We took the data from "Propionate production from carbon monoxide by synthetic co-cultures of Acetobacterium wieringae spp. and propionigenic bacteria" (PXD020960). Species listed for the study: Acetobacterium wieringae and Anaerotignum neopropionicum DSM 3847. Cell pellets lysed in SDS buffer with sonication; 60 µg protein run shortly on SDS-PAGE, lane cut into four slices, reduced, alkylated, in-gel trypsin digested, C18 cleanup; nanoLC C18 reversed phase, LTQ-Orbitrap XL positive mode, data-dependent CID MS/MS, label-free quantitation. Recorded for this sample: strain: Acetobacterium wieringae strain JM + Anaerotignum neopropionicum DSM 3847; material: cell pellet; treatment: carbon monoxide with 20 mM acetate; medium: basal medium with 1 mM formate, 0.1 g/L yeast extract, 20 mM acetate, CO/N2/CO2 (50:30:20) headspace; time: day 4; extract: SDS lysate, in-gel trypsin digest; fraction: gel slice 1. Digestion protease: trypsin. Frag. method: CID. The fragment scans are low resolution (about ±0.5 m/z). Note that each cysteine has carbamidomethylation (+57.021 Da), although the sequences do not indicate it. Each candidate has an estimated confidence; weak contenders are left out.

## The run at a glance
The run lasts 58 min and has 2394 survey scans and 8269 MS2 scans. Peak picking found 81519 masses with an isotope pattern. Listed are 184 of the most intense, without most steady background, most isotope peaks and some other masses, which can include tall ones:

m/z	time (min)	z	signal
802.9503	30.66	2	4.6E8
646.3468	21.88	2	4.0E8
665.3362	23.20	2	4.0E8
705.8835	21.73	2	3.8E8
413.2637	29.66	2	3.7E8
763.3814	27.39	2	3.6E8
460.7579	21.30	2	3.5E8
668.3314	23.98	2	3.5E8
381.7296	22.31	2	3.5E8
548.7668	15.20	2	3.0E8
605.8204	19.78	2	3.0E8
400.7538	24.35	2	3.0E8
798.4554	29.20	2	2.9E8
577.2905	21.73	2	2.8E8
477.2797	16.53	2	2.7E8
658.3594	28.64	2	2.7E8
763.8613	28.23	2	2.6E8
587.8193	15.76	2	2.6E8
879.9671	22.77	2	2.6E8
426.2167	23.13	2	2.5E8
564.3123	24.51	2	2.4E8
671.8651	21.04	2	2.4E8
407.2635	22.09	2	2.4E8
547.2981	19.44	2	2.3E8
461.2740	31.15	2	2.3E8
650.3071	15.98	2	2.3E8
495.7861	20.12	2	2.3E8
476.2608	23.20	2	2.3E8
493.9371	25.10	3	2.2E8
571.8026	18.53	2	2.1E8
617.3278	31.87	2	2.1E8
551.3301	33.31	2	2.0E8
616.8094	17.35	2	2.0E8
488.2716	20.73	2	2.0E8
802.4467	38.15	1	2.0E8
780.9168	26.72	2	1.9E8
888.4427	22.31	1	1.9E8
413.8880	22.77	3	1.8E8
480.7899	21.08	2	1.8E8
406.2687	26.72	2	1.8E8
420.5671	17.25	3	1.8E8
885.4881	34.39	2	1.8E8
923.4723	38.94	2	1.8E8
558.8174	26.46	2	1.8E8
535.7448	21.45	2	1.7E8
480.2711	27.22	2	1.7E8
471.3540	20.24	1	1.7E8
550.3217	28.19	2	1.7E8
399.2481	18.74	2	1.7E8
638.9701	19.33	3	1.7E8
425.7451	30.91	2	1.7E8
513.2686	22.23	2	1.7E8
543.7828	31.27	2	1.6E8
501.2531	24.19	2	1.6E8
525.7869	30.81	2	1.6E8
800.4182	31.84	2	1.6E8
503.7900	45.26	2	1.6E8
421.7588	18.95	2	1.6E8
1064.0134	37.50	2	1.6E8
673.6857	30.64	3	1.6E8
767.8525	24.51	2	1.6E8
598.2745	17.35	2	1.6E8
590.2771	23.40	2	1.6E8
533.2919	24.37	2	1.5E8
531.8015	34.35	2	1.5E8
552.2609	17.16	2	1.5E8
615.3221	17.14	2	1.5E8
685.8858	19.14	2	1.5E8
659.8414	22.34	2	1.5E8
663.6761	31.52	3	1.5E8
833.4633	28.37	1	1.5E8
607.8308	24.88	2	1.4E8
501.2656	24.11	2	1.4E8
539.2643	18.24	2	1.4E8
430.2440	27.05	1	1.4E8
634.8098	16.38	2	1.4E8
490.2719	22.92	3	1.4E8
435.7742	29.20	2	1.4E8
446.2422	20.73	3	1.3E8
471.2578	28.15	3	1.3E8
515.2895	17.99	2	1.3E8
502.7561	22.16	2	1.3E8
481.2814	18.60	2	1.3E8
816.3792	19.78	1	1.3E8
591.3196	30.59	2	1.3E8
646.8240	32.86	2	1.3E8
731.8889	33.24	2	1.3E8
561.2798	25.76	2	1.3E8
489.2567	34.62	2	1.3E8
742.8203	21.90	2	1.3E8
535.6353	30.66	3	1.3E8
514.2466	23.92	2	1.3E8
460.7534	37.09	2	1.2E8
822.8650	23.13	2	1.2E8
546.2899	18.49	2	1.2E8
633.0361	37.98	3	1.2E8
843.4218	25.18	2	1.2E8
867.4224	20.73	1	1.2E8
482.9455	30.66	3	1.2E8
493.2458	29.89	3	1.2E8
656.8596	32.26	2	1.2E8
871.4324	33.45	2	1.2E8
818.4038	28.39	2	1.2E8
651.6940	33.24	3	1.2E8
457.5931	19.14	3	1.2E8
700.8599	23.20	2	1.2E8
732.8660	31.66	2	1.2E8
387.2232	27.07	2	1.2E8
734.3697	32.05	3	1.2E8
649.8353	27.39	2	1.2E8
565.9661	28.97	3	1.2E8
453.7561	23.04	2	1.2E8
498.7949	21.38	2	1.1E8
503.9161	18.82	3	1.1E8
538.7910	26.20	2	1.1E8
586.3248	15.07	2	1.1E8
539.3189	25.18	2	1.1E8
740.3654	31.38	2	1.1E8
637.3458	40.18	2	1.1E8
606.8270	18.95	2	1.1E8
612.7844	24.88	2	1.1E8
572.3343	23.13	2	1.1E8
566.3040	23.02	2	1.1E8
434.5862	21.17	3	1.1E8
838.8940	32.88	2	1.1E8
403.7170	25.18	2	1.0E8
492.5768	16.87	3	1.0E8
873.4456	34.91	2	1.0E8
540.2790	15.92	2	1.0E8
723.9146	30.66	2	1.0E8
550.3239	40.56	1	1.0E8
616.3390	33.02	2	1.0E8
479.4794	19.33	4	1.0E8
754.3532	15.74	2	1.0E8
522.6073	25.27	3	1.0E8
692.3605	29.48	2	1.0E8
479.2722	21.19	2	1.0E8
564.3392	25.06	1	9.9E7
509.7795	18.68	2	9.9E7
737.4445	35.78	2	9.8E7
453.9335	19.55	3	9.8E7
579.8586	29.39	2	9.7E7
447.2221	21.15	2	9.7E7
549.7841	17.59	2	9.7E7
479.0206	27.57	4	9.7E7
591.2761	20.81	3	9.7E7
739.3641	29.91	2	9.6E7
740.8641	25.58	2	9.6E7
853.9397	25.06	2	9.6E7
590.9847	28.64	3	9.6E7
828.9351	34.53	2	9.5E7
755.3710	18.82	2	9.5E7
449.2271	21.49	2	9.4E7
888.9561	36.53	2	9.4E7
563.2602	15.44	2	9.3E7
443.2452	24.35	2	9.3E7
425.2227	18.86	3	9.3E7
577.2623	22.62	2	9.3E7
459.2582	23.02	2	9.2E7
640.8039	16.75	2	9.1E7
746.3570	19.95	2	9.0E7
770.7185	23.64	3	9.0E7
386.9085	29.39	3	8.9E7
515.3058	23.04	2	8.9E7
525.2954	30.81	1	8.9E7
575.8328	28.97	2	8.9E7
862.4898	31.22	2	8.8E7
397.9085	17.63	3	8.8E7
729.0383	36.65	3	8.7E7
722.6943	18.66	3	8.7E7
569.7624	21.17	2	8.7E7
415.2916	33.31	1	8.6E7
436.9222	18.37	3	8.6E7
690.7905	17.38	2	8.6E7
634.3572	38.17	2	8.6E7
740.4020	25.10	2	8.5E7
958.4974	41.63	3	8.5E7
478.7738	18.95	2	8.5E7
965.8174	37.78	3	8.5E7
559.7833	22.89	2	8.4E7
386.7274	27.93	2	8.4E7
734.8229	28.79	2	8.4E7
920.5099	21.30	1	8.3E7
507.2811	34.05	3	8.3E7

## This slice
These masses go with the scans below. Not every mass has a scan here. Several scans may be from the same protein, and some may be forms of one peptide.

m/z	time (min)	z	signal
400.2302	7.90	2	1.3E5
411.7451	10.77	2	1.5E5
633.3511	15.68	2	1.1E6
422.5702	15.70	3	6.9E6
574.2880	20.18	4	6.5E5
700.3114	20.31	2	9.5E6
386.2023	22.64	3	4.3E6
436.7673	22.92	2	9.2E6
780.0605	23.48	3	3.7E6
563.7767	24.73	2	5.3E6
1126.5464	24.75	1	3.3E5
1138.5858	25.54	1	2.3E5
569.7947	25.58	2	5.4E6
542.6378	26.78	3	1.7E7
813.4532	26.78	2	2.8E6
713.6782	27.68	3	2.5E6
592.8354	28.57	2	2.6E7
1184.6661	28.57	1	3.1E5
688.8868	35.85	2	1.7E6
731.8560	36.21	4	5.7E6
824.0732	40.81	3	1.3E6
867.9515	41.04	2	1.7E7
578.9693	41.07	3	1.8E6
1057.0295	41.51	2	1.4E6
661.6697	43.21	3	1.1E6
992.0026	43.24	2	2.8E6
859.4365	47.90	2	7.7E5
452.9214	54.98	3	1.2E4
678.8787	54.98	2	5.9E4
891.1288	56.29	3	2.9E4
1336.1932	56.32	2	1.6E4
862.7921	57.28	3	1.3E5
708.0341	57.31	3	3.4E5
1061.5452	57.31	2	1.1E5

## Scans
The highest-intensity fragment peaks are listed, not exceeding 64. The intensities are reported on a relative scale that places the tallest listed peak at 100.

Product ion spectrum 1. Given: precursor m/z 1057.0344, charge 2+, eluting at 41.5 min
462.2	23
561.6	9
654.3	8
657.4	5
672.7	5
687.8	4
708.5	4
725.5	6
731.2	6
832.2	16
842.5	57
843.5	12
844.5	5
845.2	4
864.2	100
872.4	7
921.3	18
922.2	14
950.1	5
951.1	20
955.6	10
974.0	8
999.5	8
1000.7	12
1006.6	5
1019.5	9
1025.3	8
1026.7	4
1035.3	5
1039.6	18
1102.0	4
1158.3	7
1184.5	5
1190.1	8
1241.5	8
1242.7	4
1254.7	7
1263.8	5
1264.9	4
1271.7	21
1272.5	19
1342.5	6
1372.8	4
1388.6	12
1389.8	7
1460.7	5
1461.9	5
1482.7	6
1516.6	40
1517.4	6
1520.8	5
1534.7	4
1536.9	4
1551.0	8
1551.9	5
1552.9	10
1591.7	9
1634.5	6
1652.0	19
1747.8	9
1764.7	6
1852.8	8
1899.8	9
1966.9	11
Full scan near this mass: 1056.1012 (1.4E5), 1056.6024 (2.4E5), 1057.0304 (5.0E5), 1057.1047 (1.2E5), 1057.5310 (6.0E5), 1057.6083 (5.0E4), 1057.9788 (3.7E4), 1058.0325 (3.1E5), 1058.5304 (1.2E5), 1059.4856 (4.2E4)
Proposed sequence: DGVDPIGAM[+15.9949]GNDIPLAVLSDK [99%]
Fragment annotation: {"y4": 462.2, "y5": 561.6, "y8": 842.5, "y9": 955.6, "y12": 1241.5, "y13": 1388.6, "y15": 1516.6, "y17^2": 864.2, "y20^2": 999.5, "b7": 654.3, "b8": 725.5, "b9": 872.4, "b12": 1158.3, "b13": 1271.7, "b16": 1552.9, "b17": 1652.0, "b20": 1966.9, "b11-H2O": 1025.3, "b13-NH3": 1254.7, "b16-H2O": 1534.7, "b18-NH3": 1747.8, "y8 iso1": 843.5, "y12 iso1": 1242.7, "y13 iso1": 1389.8}

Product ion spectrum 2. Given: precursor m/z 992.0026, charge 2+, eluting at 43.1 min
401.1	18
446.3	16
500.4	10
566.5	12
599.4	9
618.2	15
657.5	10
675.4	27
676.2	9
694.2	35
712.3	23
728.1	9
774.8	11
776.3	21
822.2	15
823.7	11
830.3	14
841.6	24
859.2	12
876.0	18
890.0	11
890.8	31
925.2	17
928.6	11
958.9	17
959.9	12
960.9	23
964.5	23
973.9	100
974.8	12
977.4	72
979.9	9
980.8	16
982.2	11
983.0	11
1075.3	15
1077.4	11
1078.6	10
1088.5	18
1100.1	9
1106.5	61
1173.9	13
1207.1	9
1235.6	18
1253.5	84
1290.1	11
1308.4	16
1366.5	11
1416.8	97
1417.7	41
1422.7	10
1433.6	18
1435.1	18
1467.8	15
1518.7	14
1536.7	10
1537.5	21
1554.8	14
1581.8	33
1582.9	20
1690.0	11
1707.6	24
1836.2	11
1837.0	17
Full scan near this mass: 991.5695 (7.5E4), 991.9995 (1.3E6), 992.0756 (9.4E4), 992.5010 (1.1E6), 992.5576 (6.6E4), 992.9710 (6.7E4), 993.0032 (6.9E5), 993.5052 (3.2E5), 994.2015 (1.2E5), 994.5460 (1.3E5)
Proposed sequence: TITLSTLFESNTGGDGLEK [99%]
Fragment annotation: {"y4": 446.3, "y6": 618.2, "y7": 675.4, "y8": 776.3, "y9": 890.8, "y10": 977.4, "y11": 1106.5, "y12": 1253.5, "y13": 1366.5, "y14": 1467.8, "y15": 1554.8, "b14": 1422.7, "b18": 1837.0, "y11-H2O": 1088.5, "y12-H2O": 1235.6, "y15-H2O": 1536.7, "b6-H2O": 599.4, "b7-H2O": 712.3, "a4": 401.1, "b15 or y15-NH3": 1537.5, "y7 iso1": 676.2}

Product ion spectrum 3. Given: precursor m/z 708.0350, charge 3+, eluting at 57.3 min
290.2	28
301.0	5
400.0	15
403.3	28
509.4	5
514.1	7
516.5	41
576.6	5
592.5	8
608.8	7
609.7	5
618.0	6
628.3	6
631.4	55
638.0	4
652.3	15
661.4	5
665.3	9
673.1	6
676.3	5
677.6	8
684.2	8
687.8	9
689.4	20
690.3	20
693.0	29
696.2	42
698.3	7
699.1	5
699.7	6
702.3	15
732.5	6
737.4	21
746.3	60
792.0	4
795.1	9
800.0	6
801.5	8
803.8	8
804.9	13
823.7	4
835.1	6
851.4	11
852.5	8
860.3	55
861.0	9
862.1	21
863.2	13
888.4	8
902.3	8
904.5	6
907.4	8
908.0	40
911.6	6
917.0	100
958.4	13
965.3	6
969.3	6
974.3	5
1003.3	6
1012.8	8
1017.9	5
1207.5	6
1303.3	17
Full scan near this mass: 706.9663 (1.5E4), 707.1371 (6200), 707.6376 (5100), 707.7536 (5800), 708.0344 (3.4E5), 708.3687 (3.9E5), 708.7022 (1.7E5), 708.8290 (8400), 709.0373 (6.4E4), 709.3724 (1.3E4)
Proposed sequence: GATAVNPYLAFESVADLIDR [99%]
Fragment annotation: {"y2": 290.2, "y3": 403.3, "y4": 516.5, "y5": 631.4, "y7": 801.5, "y8": 888.4, "y9^2": 509.4, "y14^2": 804.9, "y15^2": 862.1, "y16^2": 911.6, "b4": 301.0, "b5": 400.0, "b6": 514.1, "b10": 958.4, "b12^2": 618.0, "b13^2": 661.4, "b15^2": 746.3, "b16^2": 803.8, "b17^2": 860.3, "b18^2": 917.0, "b13-H2O^2": 652.3, "b15-H2O^2": 737.4, "b16-H2O^2": 795.1, "b17-H2O^2": 851.4, "b18-H2O^2": 908.0}

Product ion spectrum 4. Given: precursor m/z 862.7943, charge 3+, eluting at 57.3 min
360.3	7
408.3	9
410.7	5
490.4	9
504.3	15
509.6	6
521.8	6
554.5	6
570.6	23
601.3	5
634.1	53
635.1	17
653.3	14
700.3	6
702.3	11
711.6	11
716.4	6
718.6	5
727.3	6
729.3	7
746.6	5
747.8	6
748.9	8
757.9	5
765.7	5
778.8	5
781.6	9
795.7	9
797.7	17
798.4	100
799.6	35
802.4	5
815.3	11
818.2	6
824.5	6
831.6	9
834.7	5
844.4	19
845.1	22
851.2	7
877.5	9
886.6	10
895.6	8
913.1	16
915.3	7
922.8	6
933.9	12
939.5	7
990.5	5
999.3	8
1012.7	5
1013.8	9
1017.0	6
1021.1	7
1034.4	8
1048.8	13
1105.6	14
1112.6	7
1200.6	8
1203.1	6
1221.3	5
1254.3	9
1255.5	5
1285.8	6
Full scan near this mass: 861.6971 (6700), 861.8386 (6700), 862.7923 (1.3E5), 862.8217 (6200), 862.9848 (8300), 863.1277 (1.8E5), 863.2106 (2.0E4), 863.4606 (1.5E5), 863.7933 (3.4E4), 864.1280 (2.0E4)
Proposed sequence: ALNNIFAAADQAIADGNTIIVLSDR [90%]
Fragment annotation: {"y4": 490.4, "y6": 702.3, "y14^2": 729.3, "b12": 1200.6, "b16^2": 778.8, "b21^2": 1048.8, "b22^2": 1105.6, "b7-NH3": 727.3, "b19-H2O^2": 933.9, "y7^2 or b8^2": 408.3, "b8-NH3 or y7-NH3": 798.4, "b8 or y7": 815.3, "b18-H2O^2 or y17-H2O^2": 877.5, "y17^2 or b18^2": 886.6}

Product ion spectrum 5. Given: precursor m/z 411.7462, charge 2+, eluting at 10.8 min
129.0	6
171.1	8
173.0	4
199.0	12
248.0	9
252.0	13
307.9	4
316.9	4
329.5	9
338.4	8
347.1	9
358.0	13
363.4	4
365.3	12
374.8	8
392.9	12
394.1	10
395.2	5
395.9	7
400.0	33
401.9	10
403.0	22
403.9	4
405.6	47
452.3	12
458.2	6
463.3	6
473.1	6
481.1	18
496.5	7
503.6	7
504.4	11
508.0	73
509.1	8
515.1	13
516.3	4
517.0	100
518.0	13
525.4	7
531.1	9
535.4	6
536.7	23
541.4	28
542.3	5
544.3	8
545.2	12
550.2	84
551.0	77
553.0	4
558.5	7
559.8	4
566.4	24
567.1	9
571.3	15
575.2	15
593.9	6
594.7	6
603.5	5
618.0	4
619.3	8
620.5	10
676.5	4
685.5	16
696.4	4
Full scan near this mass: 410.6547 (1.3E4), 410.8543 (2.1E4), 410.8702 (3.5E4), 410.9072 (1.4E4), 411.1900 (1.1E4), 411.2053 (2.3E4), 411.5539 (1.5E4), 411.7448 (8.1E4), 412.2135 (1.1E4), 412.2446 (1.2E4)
Proposed sequence: HNIPITK [90%]
Fragment annotation: {"y2": 248.0, "y4": 458.2, "y5": 571.3, "y6": 685.5, "b2": 252.0, "b3": 365.3, "b5": 575.2, "b6": 676.5, "y1-H2O": 129.0, "b3-H2O": 347.1}

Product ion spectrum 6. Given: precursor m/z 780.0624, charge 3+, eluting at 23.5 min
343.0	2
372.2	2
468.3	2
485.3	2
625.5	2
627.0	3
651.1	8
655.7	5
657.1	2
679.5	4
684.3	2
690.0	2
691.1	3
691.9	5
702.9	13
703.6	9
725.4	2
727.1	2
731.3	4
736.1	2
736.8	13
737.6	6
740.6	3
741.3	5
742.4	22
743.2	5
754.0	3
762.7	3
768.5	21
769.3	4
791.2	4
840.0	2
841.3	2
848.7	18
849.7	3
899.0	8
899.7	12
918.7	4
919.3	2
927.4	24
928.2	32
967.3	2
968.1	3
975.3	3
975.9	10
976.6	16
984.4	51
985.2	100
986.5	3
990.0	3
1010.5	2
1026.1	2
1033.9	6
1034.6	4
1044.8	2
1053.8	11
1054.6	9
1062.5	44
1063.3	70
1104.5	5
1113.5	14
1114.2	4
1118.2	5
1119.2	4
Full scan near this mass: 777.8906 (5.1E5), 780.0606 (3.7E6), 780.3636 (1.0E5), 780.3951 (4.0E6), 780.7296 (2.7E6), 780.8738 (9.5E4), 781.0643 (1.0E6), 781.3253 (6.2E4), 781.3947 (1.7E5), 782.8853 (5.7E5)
Proposed sequence: no reliable match

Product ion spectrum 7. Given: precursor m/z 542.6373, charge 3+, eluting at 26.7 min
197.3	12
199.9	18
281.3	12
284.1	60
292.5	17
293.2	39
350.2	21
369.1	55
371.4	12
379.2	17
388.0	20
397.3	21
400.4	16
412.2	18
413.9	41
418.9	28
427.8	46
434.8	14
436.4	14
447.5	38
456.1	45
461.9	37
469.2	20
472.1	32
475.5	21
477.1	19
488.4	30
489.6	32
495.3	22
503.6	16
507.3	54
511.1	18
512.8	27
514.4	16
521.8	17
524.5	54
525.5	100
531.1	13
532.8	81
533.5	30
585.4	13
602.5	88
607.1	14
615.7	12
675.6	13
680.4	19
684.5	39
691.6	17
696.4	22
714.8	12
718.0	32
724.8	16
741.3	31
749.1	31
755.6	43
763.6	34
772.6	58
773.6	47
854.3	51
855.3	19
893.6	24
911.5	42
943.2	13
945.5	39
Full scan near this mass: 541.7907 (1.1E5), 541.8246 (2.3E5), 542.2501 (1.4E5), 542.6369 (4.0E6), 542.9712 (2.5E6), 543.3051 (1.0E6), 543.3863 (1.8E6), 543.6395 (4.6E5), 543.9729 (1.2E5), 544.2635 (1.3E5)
Proposed sequence: TPSRIEGIGINEIAR [99%]
Fragment annotation: {"y4": 488.4, "y5": 602.5, "y7": 772.6, "y9^2": 472.1, "y13^2": 714.8, "b6": 684.5, "b7": 741.3, "b7^2": 371.4, "b8^2": 427.8, "b9": 911.5, "b10^2": 512.8, "y5-NH3": 585.4, "b8-H2O^2": 418.9, "b9-H2O": 893.6}

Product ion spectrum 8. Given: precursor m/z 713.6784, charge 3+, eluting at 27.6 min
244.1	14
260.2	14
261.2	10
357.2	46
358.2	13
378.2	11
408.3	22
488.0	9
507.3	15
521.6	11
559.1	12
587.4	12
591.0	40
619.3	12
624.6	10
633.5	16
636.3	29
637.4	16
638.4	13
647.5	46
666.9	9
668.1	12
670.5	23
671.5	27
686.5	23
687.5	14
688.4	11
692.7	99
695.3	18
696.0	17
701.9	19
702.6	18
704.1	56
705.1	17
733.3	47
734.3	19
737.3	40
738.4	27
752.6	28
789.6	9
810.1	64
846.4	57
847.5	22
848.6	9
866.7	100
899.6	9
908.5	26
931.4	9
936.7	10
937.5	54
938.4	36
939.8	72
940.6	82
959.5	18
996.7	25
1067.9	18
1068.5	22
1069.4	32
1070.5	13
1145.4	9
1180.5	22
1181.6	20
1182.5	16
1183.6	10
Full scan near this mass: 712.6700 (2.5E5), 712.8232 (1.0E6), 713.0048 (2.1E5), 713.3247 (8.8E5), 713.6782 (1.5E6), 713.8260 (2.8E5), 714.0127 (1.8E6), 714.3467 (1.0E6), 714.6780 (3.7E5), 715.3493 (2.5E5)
Proposed sequence: M[+15.9949]LM[+15.9949]IDTEKGEIINDEDLK [99%]
Fragment annotation: {"y2": 260.2, "y5": 619.3, "y6": 733.3, "y7": 846.4, "y8": 959.5, "y12^2": 701.9, "y13^2": 752.6, "y14^2": 810.1, "y15^2": 866.7, "y16^2": 939.8, "y17^2": 996.7, "b3": 408.3, "b5": 636.3, "b6": 737.3, "b10": 1180.5, "b10^2": 591.0, "b11^2": 647.5, "b12^2": 704.1, "b16^2": 940.6, "y3-H2O": 357.2, "y6 iso1": 734.3, "y7 iso1": 847.5, "b10 iso1": 1181.6}

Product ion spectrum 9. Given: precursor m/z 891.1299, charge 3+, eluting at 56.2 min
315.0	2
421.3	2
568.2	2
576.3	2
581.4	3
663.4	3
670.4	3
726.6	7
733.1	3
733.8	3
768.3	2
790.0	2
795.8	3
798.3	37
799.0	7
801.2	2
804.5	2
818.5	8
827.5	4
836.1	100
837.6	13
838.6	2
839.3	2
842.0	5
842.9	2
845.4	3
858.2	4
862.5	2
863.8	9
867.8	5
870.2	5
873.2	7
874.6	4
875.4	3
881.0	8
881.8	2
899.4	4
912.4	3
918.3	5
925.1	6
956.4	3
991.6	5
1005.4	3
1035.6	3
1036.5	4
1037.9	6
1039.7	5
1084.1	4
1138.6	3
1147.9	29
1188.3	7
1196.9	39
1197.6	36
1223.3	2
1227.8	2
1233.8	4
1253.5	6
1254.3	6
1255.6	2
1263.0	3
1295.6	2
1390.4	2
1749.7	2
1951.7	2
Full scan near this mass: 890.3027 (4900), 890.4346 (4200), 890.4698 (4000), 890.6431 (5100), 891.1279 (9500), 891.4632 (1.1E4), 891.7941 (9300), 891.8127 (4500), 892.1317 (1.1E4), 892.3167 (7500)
Proposed sequence: DGVDPIGAMGNDIPLAVLSDKSQVLF [90%]
Fragment annotation: {"y7": 836.1, "y9": 1036.5, "b13": 1255.6, "b23^2": 1147.9, "b24^2": 1196.9, "y5-NH3": 576.3}

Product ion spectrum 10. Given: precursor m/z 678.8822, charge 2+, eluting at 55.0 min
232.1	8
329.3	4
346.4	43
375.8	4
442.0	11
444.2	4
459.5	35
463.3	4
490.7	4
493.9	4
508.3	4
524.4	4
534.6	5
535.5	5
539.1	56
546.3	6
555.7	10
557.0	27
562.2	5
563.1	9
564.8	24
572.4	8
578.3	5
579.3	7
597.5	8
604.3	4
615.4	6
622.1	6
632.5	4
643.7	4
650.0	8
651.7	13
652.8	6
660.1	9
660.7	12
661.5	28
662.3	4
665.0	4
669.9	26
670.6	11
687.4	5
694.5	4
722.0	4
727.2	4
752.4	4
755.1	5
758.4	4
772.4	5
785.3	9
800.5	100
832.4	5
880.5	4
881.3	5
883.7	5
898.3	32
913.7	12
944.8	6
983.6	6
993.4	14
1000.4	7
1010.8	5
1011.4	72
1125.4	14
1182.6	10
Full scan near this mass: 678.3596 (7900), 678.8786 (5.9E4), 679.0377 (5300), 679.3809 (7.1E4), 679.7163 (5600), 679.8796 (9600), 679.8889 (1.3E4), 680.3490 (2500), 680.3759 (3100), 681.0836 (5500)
Proposed sequence: DIQSILDILNGR [99%]
Fragment annotation: {"y2": 232.1, "y3": 346.4, "y4": 459.5, "y5": 572.4, "y6": 687.4, "y7": 800.5, "y8": 913.7, "y9": 1000.4, "y10^2": 564.8, "b4": 444.2, "b5": 557.0, "b7": 785.3, "b8": 898.3, "b9": 1011.4, "b10": 1125.4, "b11": 1182.6, "y4-NH3": 442.0, "b5-H2O": 539.1, "b8-H2O": 880.5, "b8-NH3": 881.3, "b9-H2O": 993.4, "precursor-H2O^2": 669.9}

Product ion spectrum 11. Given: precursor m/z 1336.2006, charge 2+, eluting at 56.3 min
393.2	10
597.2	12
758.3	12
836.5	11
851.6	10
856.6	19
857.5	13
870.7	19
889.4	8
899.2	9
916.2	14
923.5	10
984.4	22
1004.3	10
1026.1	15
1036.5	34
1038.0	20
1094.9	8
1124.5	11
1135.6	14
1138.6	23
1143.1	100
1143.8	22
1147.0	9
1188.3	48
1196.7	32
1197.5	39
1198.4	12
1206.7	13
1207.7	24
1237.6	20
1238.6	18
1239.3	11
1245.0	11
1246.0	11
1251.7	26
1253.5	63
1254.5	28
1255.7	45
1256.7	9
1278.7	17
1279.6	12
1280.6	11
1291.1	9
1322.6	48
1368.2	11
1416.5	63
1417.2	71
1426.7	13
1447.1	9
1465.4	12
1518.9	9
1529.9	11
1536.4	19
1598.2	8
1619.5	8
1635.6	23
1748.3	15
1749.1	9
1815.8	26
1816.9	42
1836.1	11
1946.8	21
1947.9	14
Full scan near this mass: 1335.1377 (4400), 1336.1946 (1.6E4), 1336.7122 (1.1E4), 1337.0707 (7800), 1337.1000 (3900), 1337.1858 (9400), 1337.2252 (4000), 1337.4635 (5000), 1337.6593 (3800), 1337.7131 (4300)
The same neutral mass as scan 9, at another charge and at about the same time. Recurring here: scan 9's b13, y7 and y9.
Proposed sequence: DGVDPIGAMGNDIPLAVLSDKSQVLF [90%]
Fragment annotation: {"y7": 836.5, "y8": 923.5, "y9": 1036.5, "y10": 1135.6, "y11": 1206.7, "y13": 1416.5, "y14": 1529.9, "y17": 1815.8, "y18": 1946.8, "y20^2": 1038.0, "y21^2": 1094.9, "y22^2": 1143.1, "y25^2": 1278.7, "b6": 597.2, "b13": 1255.7, "b15": 1465.4, "b17": 1635.6, "b24^2": 1197.5, "b25^2": 1253.5, "b12-H2O": 1124.5, "b13-H2O": 1237.6, "b13-H2O iso1": 1238.6, "b13 iso1": 1256.7, "y18 iso1": 1947.9}

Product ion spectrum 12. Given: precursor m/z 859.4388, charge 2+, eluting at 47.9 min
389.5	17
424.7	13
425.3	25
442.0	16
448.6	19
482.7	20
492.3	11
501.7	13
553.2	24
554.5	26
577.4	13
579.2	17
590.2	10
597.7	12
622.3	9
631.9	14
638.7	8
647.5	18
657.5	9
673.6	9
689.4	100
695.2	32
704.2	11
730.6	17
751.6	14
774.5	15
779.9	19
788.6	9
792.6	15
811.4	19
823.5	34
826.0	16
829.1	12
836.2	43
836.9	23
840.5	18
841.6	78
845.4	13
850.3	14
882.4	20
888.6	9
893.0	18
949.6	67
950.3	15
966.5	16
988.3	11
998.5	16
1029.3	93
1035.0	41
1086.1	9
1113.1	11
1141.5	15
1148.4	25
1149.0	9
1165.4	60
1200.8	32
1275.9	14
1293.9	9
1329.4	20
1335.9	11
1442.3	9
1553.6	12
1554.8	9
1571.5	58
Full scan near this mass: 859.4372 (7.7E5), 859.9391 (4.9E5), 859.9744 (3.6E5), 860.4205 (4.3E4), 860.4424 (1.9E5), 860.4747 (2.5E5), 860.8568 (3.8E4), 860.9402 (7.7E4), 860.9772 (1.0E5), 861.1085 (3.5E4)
Proposed sequence: [-17.0265]-QSLLQSELFGNELEK [99%]
Fragment annotation: {"y6": 689.4, "y7": 836.2, "y8": 949.6, "y10": 1165.4, "y11^2": 647.5, "b4": 425.3, "b5": 553.2, "b8": 882.4, "b9": 1029.3, "b12": 1329.4, "b14": 1571.5, "y10-NH3": 1148.4, "b6-H2O": 622.3, "b14-H2O": 1553.6, "precursor-H2O^2": 850.3}

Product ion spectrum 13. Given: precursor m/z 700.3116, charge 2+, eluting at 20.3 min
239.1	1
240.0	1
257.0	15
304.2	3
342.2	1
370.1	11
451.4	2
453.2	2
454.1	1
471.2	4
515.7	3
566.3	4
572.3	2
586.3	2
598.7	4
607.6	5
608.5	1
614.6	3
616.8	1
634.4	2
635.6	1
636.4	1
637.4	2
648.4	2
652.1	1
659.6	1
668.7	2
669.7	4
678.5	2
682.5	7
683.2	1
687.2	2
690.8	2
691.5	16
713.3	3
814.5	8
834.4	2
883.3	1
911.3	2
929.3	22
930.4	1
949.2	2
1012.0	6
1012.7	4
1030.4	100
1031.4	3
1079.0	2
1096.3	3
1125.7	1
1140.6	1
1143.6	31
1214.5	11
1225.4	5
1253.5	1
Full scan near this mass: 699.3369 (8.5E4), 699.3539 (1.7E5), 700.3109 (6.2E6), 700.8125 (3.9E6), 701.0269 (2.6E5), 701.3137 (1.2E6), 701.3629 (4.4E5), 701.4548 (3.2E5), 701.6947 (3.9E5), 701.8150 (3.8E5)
Proposed sequence: NAAITDTM[+15.9949]DFER [99%]
Fragment annotation: {"y2": 304.2, "y4": 566.3, "y5": 713.3, "y6": 814.5, "y7": 929.3, "y8": 1030.4, "y8^2": 515.7, "y9": 1143.6, "y10": 1214.5, "y10^2": 607.6, "b3": 257.0, "b4": 370.1, "b5": 471.2, "b9": 949.2, "b10": 1096.3, "b11": 1225.4, "y10-H2O^2": 598.7, "y11-H2O^2": 634.4, "precursor-H2O^2": 691.5, "y7 iso1": 930.4, "y8 iso1": 1031.4}

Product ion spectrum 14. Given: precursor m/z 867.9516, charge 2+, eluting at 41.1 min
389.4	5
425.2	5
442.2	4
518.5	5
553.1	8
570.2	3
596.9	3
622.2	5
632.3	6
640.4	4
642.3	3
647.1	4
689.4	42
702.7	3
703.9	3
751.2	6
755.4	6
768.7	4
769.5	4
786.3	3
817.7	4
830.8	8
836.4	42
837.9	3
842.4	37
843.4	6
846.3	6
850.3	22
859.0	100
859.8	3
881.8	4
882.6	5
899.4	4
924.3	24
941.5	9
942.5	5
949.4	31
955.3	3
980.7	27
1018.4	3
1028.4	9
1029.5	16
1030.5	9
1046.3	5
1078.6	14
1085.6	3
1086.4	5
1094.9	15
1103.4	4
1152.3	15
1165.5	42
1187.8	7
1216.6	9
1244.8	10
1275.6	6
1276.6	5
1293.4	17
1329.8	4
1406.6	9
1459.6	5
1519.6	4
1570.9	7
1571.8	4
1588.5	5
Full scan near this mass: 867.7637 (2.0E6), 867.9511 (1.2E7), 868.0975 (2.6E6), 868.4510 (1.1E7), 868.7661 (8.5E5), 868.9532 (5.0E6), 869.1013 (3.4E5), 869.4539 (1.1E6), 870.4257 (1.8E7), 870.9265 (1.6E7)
Compared with scan 12, this peptide measures about 17.03 Da heavier. Shared peaks include scan 12's y6, y7, y8 and y10. Shifted by that mass: scan 12's b4 to 442.2, b5 to 570.2, b8 to 899.4.
Proposed sequence: QSLLQSELFGNELEK [99%]
Fragment annotation: {"y3": 389.4, "y5": 632.3, "y6": 689.4, "y7": 836.4, "y8": 949.4, "y9": 1078.6, "y10": 1165.5, "y11": 1293.4, "y12": 1406.6, "y12^2": 703.9, "y13": 1519.6, "b4": 442.2, "b5": 570.2, "b7": 786.3, "b8": 899.4, "b10": 1103.4, "b13": 1459.6, "y11-H2O": 1275.6, "b4-NH3": 425.2, "b5-NH3": 553.1, "b6-NH3": 640.4, "b9-H2O": 1028.4, "b9-NH3": 1029.5, "b10-H2O": 1085.6, "b14-H2O": 1570.9, "precursor-H2O^2": 859.0, "b9-NH3 iso1": 1030.5}

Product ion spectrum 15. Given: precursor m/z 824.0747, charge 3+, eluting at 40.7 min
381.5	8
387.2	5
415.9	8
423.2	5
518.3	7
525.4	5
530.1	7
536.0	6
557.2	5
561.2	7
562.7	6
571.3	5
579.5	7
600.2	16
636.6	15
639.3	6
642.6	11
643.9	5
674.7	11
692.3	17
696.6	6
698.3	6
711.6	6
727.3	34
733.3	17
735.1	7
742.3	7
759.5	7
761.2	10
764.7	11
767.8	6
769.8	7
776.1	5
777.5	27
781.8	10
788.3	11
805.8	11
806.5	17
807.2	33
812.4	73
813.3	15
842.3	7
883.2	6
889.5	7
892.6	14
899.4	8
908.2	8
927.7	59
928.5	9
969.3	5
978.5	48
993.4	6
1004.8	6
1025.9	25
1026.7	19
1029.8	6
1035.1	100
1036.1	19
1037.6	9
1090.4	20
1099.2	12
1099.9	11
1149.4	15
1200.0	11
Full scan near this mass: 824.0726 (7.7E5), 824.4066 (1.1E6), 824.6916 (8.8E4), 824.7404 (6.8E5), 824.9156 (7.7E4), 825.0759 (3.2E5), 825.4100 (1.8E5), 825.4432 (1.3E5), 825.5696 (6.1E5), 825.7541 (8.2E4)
Proposed sequence: GSEQNTGDGAGILIQIPHQFMEK [90%]
Fragment annotation: {"y11^2": 692.3, "y13^2": 777.5, "y17^2": 927.7, "y18^2": 978.5, "y19^2": 1035.1, "y20^2": 1099.2, "y20^3": 733.3, "b6-NH3": 600.2}

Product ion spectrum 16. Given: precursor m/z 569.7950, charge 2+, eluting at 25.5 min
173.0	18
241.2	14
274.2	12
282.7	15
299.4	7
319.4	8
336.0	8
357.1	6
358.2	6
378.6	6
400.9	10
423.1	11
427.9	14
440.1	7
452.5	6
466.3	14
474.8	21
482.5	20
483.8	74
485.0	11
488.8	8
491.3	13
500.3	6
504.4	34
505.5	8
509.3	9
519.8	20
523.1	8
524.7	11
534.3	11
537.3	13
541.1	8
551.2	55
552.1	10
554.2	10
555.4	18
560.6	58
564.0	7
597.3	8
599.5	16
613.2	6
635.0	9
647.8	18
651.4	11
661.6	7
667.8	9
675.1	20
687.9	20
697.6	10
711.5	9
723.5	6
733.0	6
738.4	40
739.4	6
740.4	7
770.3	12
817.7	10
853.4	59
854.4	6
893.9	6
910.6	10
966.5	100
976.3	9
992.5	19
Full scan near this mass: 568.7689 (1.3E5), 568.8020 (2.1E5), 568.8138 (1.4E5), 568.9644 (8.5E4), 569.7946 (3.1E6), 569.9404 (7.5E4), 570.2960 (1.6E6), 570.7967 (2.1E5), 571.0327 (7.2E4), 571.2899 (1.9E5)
Proposed sequence: TAIDSM[+15.9949]PFLK [99%]
Fragment annotation: {"y4": 504.4, "y5": 651.4, "y6": 738.4, "y7": 853.4, "y8": 966.5, "y8^2": 483.8, "b2": 173.0, "b9": 992.5, "precursor-H2O^2": 560.6, "y4 iso1": 505.5, "y6 iso1": 739.4, "y7 iso1": 854.4}

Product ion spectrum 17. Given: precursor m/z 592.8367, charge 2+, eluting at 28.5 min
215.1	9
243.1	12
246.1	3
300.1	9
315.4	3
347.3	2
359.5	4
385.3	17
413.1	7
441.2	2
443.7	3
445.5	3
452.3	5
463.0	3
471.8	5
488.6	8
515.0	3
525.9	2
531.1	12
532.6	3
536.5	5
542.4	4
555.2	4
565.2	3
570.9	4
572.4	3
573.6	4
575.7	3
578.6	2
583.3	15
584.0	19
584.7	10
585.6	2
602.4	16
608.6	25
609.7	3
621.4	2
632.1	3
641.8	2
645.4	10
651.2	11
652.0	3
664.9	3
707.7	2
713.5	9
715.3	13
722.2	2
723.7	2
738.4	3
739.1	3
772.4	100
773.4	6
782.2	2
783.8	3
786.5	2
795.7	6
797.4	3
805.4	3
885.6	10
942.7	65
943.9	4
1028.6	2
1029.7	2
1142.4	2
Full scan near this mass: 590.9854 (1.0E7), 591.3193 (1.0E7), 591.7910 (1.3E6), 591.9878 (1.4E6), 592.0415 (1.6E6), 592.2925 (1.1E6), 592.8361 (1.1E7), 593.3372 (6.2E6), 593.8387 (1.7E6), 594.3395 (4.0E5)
Against scan 7, this peptide measures about 441.23 Da lighter. Shared peaks include scan 7's y5, y7 and y9^2. Shifted by that mass: that scan's b6 to 243.1 (b2 here), b7 to 300.1 (b3 here).
Proposed sequence: IEGIGINEIAR [99%]
Fragment annotation: {"y2": 246.1, "y5": 602.4, "y6": 715.3, "y7": 772.4, "y8": 885.6, "y9": 942.7, "y9^2": 471.8, "b2": 243.1, "b3": 300.1, "b4": 413.1, "b6": 583.3, "b5-H2O": 452.3, "b6-H2O": 565.2, "a2": 215.1, "a4": 385.3, "precursor-H2O^2": 584.0, "precursor-NH3^2": 584.7, "y7 iso1": 773.4, "y9 iso1": 943.9}

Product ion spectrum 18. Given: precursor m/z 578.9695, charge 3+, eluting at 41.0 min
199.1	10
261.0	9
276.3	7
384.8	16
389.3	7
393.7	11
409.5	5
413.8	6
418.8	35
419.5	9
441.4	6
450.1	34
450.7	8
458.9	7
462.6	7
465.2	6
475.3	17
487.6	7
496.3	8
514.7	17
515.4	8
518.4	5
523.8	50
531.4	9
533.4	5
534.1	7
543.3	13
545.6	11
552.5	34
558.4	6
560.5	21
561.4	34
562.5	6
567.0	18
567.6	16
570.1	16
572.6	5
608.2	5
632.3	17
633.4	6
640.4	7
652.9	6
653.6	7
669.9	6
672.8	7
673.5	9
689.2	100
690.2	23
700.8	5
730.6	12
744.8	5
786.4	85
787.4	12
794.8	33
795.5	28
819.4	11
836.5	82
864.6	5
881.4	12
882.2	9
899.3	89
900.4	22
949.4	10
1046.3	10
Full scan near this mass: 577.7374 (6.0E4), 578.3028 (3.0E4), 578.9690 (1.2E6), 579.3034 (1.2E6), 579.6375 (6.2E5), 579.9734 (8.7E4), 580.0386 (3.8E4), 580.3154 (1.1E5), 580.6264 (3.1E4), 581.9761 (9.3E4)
Same neutral mass as scan 14, in a different charge state and at about the same time. Recurring here: scan 14's b5, b7, b8, y3, y5, y6, y7 and y8.
Proposed sequence: QSLLQSELFGNELEK [99%]
Fragment annotation: {"y3": 389.3, "y4": 518.4, "y5": 632.3, "y6": 689.2, "y7": 836.5, "y7^2": 418.8, "y8": 949.4, "y8^2": 475.3, "b5": 570.1, "b7": 786.4, "b7^2": 393.7, "b8": 899.3, "b8^2": 450.1, "b9": 1046.3, "b9^2": 523.8, "b10^2": 552.5, "b13^2": 730.6, "b14^2": 794.8, "b7-H2O^2": 384.8, "b8-H2O": 881.4, "b8-H2O^2": 441.4, "b9-H2O^2": 514.7, "b10-H2O^2": 543.3, "y5 iso1": 633.4, "y6 iso1": 690.2, "b7 iso1": 787.4, "b8 iso1": 900.4}

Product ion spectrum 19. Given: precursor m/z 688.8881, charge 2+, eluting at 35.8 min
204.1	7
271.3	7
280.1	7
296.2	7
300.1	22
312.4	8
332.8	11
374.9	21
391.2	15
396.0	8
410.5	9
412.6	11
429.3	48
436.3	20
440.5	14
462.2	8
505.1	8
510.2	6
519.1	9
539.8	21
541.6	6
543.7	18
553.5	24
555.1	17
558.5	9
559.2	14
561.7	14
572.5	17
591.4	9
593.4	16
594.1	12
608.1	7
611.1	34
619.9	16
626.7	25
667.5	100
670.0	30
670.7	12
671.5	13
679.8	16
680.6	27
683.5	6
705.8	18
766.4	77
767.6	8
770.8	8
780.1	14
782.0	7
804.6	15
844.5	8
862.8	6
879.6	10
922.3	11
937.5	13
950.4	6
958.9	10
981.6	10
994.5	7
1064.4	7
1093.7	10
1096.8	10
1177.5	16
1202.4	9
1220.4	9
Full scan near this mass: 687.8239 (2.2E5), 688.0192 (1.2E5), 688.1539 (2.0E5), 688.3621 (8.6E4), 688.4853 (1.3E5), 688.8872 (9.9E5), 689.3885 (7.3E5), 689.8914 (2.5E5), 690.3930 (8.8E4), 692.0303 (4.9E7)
Proposed sequence: [-17.0265]-QALTTLVNLQHR [99%]
Fragment annotation: {"y2": 312.4, "y4": 553.5, "y5": 667.5, "y6": 766.4, "y7": 879.6, "y9^2": 541.6, "b3": 296.2, "b9": 937.5, "b6-H2O": 593.4, "y3 or y7^2": 440.5, "y6 iso1": 767.6}

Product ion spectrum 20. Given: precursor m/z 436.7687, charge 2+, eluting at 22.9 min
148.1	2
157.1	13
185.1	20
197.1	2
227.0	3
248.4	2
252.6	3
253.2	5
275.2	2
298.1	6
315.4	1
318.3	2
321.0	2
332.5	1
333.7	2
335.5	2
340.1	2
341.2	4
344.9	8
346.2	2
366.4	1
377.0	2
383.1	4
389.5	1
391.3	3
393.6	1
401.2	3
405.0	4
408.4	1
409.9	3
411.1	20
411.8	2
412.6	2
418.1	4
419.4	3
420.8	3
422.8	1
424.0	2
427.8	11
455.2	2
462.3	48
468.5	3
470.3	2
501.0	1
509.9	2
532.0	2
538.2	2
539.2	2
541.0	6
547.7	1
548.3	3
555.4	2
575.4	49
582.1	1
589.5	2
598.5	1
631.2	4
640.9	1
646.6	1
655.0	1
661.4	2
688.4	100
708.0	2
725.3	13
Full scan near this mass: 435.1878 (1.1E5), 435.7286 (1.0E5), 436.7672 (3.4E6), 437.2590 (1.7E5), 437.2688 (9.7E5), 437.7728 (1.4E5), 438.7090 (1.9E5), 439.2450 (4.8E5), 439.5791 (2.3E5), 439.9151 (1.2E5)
Proposed sequence: ALIIPM[+15.9949]AK [80%]; or none of these [20%]
Fragment annotation: {"y4": 462.3, "y5": 575.4, "y6": 688.4, "y7^2": 401.2, "b2": 185.1, "b3": 298.1, "b4": 411.1, "a2": 157.1, "precursor-H2O^2": 427.8}

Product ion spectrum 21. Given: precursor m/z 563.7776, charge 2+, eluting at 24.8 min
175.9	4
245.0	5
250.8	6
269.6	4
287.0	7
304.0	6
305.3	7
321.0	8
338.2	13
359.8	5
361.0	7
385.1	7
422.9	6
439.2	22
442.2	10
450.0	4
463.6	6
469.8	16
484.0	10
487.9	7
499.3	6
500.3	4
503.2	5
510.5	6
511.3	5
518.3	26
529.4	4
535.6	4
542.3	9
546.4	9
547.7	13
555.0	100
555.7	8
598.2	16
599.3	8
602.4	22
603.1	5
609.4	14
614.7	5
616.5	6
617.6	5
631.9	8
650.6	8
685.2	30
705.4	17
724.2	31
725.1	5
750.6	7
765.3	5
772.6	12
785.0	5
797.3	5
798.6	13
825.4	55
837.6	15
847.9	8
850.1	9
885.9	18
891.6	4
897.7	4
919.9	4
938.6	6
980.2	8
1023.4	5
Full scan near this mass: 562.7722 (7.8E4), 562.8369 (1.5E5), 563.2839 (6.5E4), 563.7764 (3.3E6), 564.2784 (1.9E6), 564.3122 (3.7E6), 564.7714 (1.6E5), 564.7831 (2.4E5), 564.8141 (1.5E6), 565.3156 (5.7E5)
Proposed sequence: GMLTDVAYEK [99%]
Fragment annotation: {"y3": 439.2, "y4": 510.5, "y5": 609.4, "y5^2": 305.3, "y6": 724.2, "y7": 825.4, "y8": 938.6, "y8^2": 469.8, "b5": 518.3, "b4-H2O": 385.1, "precursor-H2O^2": 555.0, "y6 iso1": 725.1}

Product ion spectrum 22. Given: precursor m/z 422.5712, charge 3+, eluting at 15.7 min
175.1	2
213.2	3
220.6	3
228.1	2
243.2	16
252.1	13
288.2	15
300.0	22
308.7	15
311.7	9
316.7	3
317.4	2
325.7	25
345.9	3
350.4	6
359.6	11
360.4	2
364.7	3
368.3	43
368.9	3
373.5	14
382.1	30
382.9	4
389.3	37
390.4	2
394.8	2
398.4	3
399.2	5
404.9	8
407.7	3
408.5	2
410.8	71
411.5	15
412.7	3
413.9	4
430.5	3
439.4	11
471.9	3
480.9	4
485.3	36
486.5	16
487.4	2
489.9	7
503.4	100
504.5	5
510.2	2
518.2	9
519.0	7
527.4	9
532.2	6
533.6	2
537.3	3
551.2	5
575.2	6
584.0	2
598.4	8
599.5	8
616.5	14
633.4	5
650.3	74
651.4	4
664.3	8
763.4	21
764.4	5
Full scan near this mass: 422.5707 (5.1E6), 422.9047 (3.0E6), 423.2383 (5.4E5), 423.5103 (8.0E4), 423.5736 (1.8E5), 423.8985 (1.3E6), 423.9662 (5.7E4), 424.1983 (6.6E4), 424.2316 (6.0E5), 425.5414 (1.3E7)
Proposed sequence: VIHNGEINTLR [99%]
Fragment annotation: {"y1": 175.1, "y2": 288.2, "y3": 389.3, "y4": 503.4, "y5": 616.5, "y5^2": 308.7, "y9^2": 527.4, "y10^2": 584.0, "b2": 213.2, "b3": 350.4, "b6": 650.3, "b6^2": 325.7, "b7": 763.4, "b7^2": 382.1, "b8^2": 439.4, "b9^2": 489.9, "y5-H2O": 598.4, "y9-H2O^2": 518.2, "y4^2 or b5-H2O^2": 252.1, "y6^2 or b7-H2O^2": 373.5, "y3 iso1": 390.4, "y4 iso1": 504.5, "b6 iso1": 651.4, "b7 iso1": 764.4}

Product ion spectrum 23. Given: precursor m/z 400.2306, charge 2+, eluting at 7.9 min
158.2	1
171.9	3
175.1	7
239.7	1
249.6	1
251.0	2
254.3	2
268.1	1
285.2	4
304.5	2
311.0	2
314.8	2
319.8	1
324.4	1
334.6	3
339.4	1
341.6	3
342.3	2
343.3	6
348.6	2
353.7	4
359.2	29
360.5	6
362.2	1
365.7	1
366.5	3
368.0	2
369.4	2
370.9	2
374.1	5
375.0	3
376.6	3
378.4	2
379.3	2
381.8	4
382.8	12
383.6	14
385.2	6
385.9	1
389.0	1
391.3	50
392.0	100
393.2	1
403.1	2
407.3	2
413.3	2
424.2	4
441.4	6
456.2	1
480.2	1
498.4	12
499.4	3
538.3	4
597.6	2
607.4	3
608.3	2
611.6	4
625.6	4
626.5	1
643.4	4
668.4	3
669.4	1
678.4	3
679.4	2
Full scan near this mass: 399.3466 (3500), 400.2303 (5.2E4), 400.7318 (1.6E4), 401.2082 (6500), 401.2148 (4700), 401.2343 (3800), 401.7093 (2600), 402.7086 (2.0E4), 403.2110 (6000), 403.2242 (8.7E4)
Proposed sequence: NGLRPSR [99%]
Fragment annotation: {"y1": 175.1, "y3": 359.2, "b3": 285.2, "b4": 441.4, "b5": 538.3, "y4-NH3": 498.4, "y6-NH3": 668.4, "b4-NH3": 424.2, "b6-H2O": 607.4, "precursor-H2O^2": 391.3, "y4-NH3 iso1": 499.4, "y6-NH3 iso1": 669.4}

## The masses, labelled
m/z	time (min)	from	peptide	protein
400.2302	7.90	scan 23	NGLRPSR	gltB
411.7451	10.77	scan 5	HNIPITK	gltB
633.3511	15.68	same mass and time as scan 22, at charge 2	VIHNGEINTLR	gltB
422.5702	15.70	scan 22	VIHNGEINTLR	gltB
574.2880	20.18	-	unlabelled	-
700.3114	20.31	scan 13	NAAITDTM[+15.9949]DFER	gltB
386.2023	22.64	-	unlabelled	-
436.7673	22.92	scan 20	ALIIPM[+15.9949]AK (uncertain)	gltB, if the peptide is right
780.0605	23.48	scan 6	unlabelled	-
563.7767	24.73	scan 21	GMLTDVAYEK	gltB
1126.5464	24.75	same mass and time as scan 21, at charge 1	GMLTDVAYEK	gltB
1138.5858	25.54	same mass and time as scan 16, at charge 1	TAIDSM[+15.9949]PFLK	gltB
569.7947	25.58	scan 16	TAIDSM[+15.9949]PFLK	gltB
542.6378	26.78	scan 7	TPSRIEGIGINEIAR	gltB
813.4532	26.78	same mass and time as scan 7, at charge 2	TPSRIEGIGINEIAR	gltB
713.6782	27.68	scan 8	M[+15.9949]LM[+15.9949]IDTEKGEIINDEDLK	gltB
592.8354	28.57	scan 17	IEGIGINEIAR	gltB
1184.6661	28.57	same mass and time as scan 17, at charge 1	IEGIGINEIAR	gltB
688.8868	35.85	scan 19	[-17.0265]-QALTTLVNLQHR	gltB
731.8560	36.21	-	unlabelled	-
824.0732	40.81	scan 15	GSEQNTGDGAGILIQIPHQFMEK	gltB
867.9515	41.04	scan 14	QSLLQSELFGNELEK	gltB
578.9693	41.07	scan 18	QSLLQSELFGNELEK	gltB
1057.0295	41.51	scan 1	DGVDPIGAM[+15.9949]GNDIPLAVLSDK	gltB
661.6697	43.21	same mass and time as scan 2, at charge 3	TITLSTLFESNTGGDGLEK	gltB
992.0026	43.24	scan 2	TITLSTLFESNTGGDGLEK	gltB
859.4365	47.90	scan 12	[-17.0265]-QSLLQSELFGNELEK	gltB
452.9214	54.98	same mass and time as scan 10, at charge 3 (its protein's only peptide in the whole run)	DIQSILDILNGR	uvrC (rests on one peptide)
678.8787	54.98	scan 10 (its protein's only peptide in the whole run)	DIQSILDILNGR	uvrC (rests on one peptide)
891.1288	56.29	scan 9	DGVDPIGAMGNDIPLAVLSDKSQVLF	gltB
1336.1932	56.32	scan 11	DGVDPIGAMGNDIPLAVLSDKSQVLF	gltB
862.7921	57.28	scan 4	ALNNIFAAADQAIADGNTIIVLSDR	gltB
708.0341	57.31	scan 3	GATAVNPYLAFESVADLIDR	gltB
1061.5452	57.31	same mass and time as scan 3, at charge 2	GATAVNPYLAFESVADLIDR	gltB

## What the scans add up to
- Scans 1, 2, 3, 4, 5, 7, 8, 9, 11, 12, 13, 14, 15, 16, 17, 18, 19, 21, 22 and 23: 17 peptides of Glutamate synthase large subunit (gltB, A0A5D0WR39). These scans cover residues 43-54, 58-80, 143-152, 159-170, 251-261, 271-285, 371-377, 413-430, 446-452, 491-516, 588-631, 684-713 and 764-778 of its 1529 residues. Scan 20 may belong here too.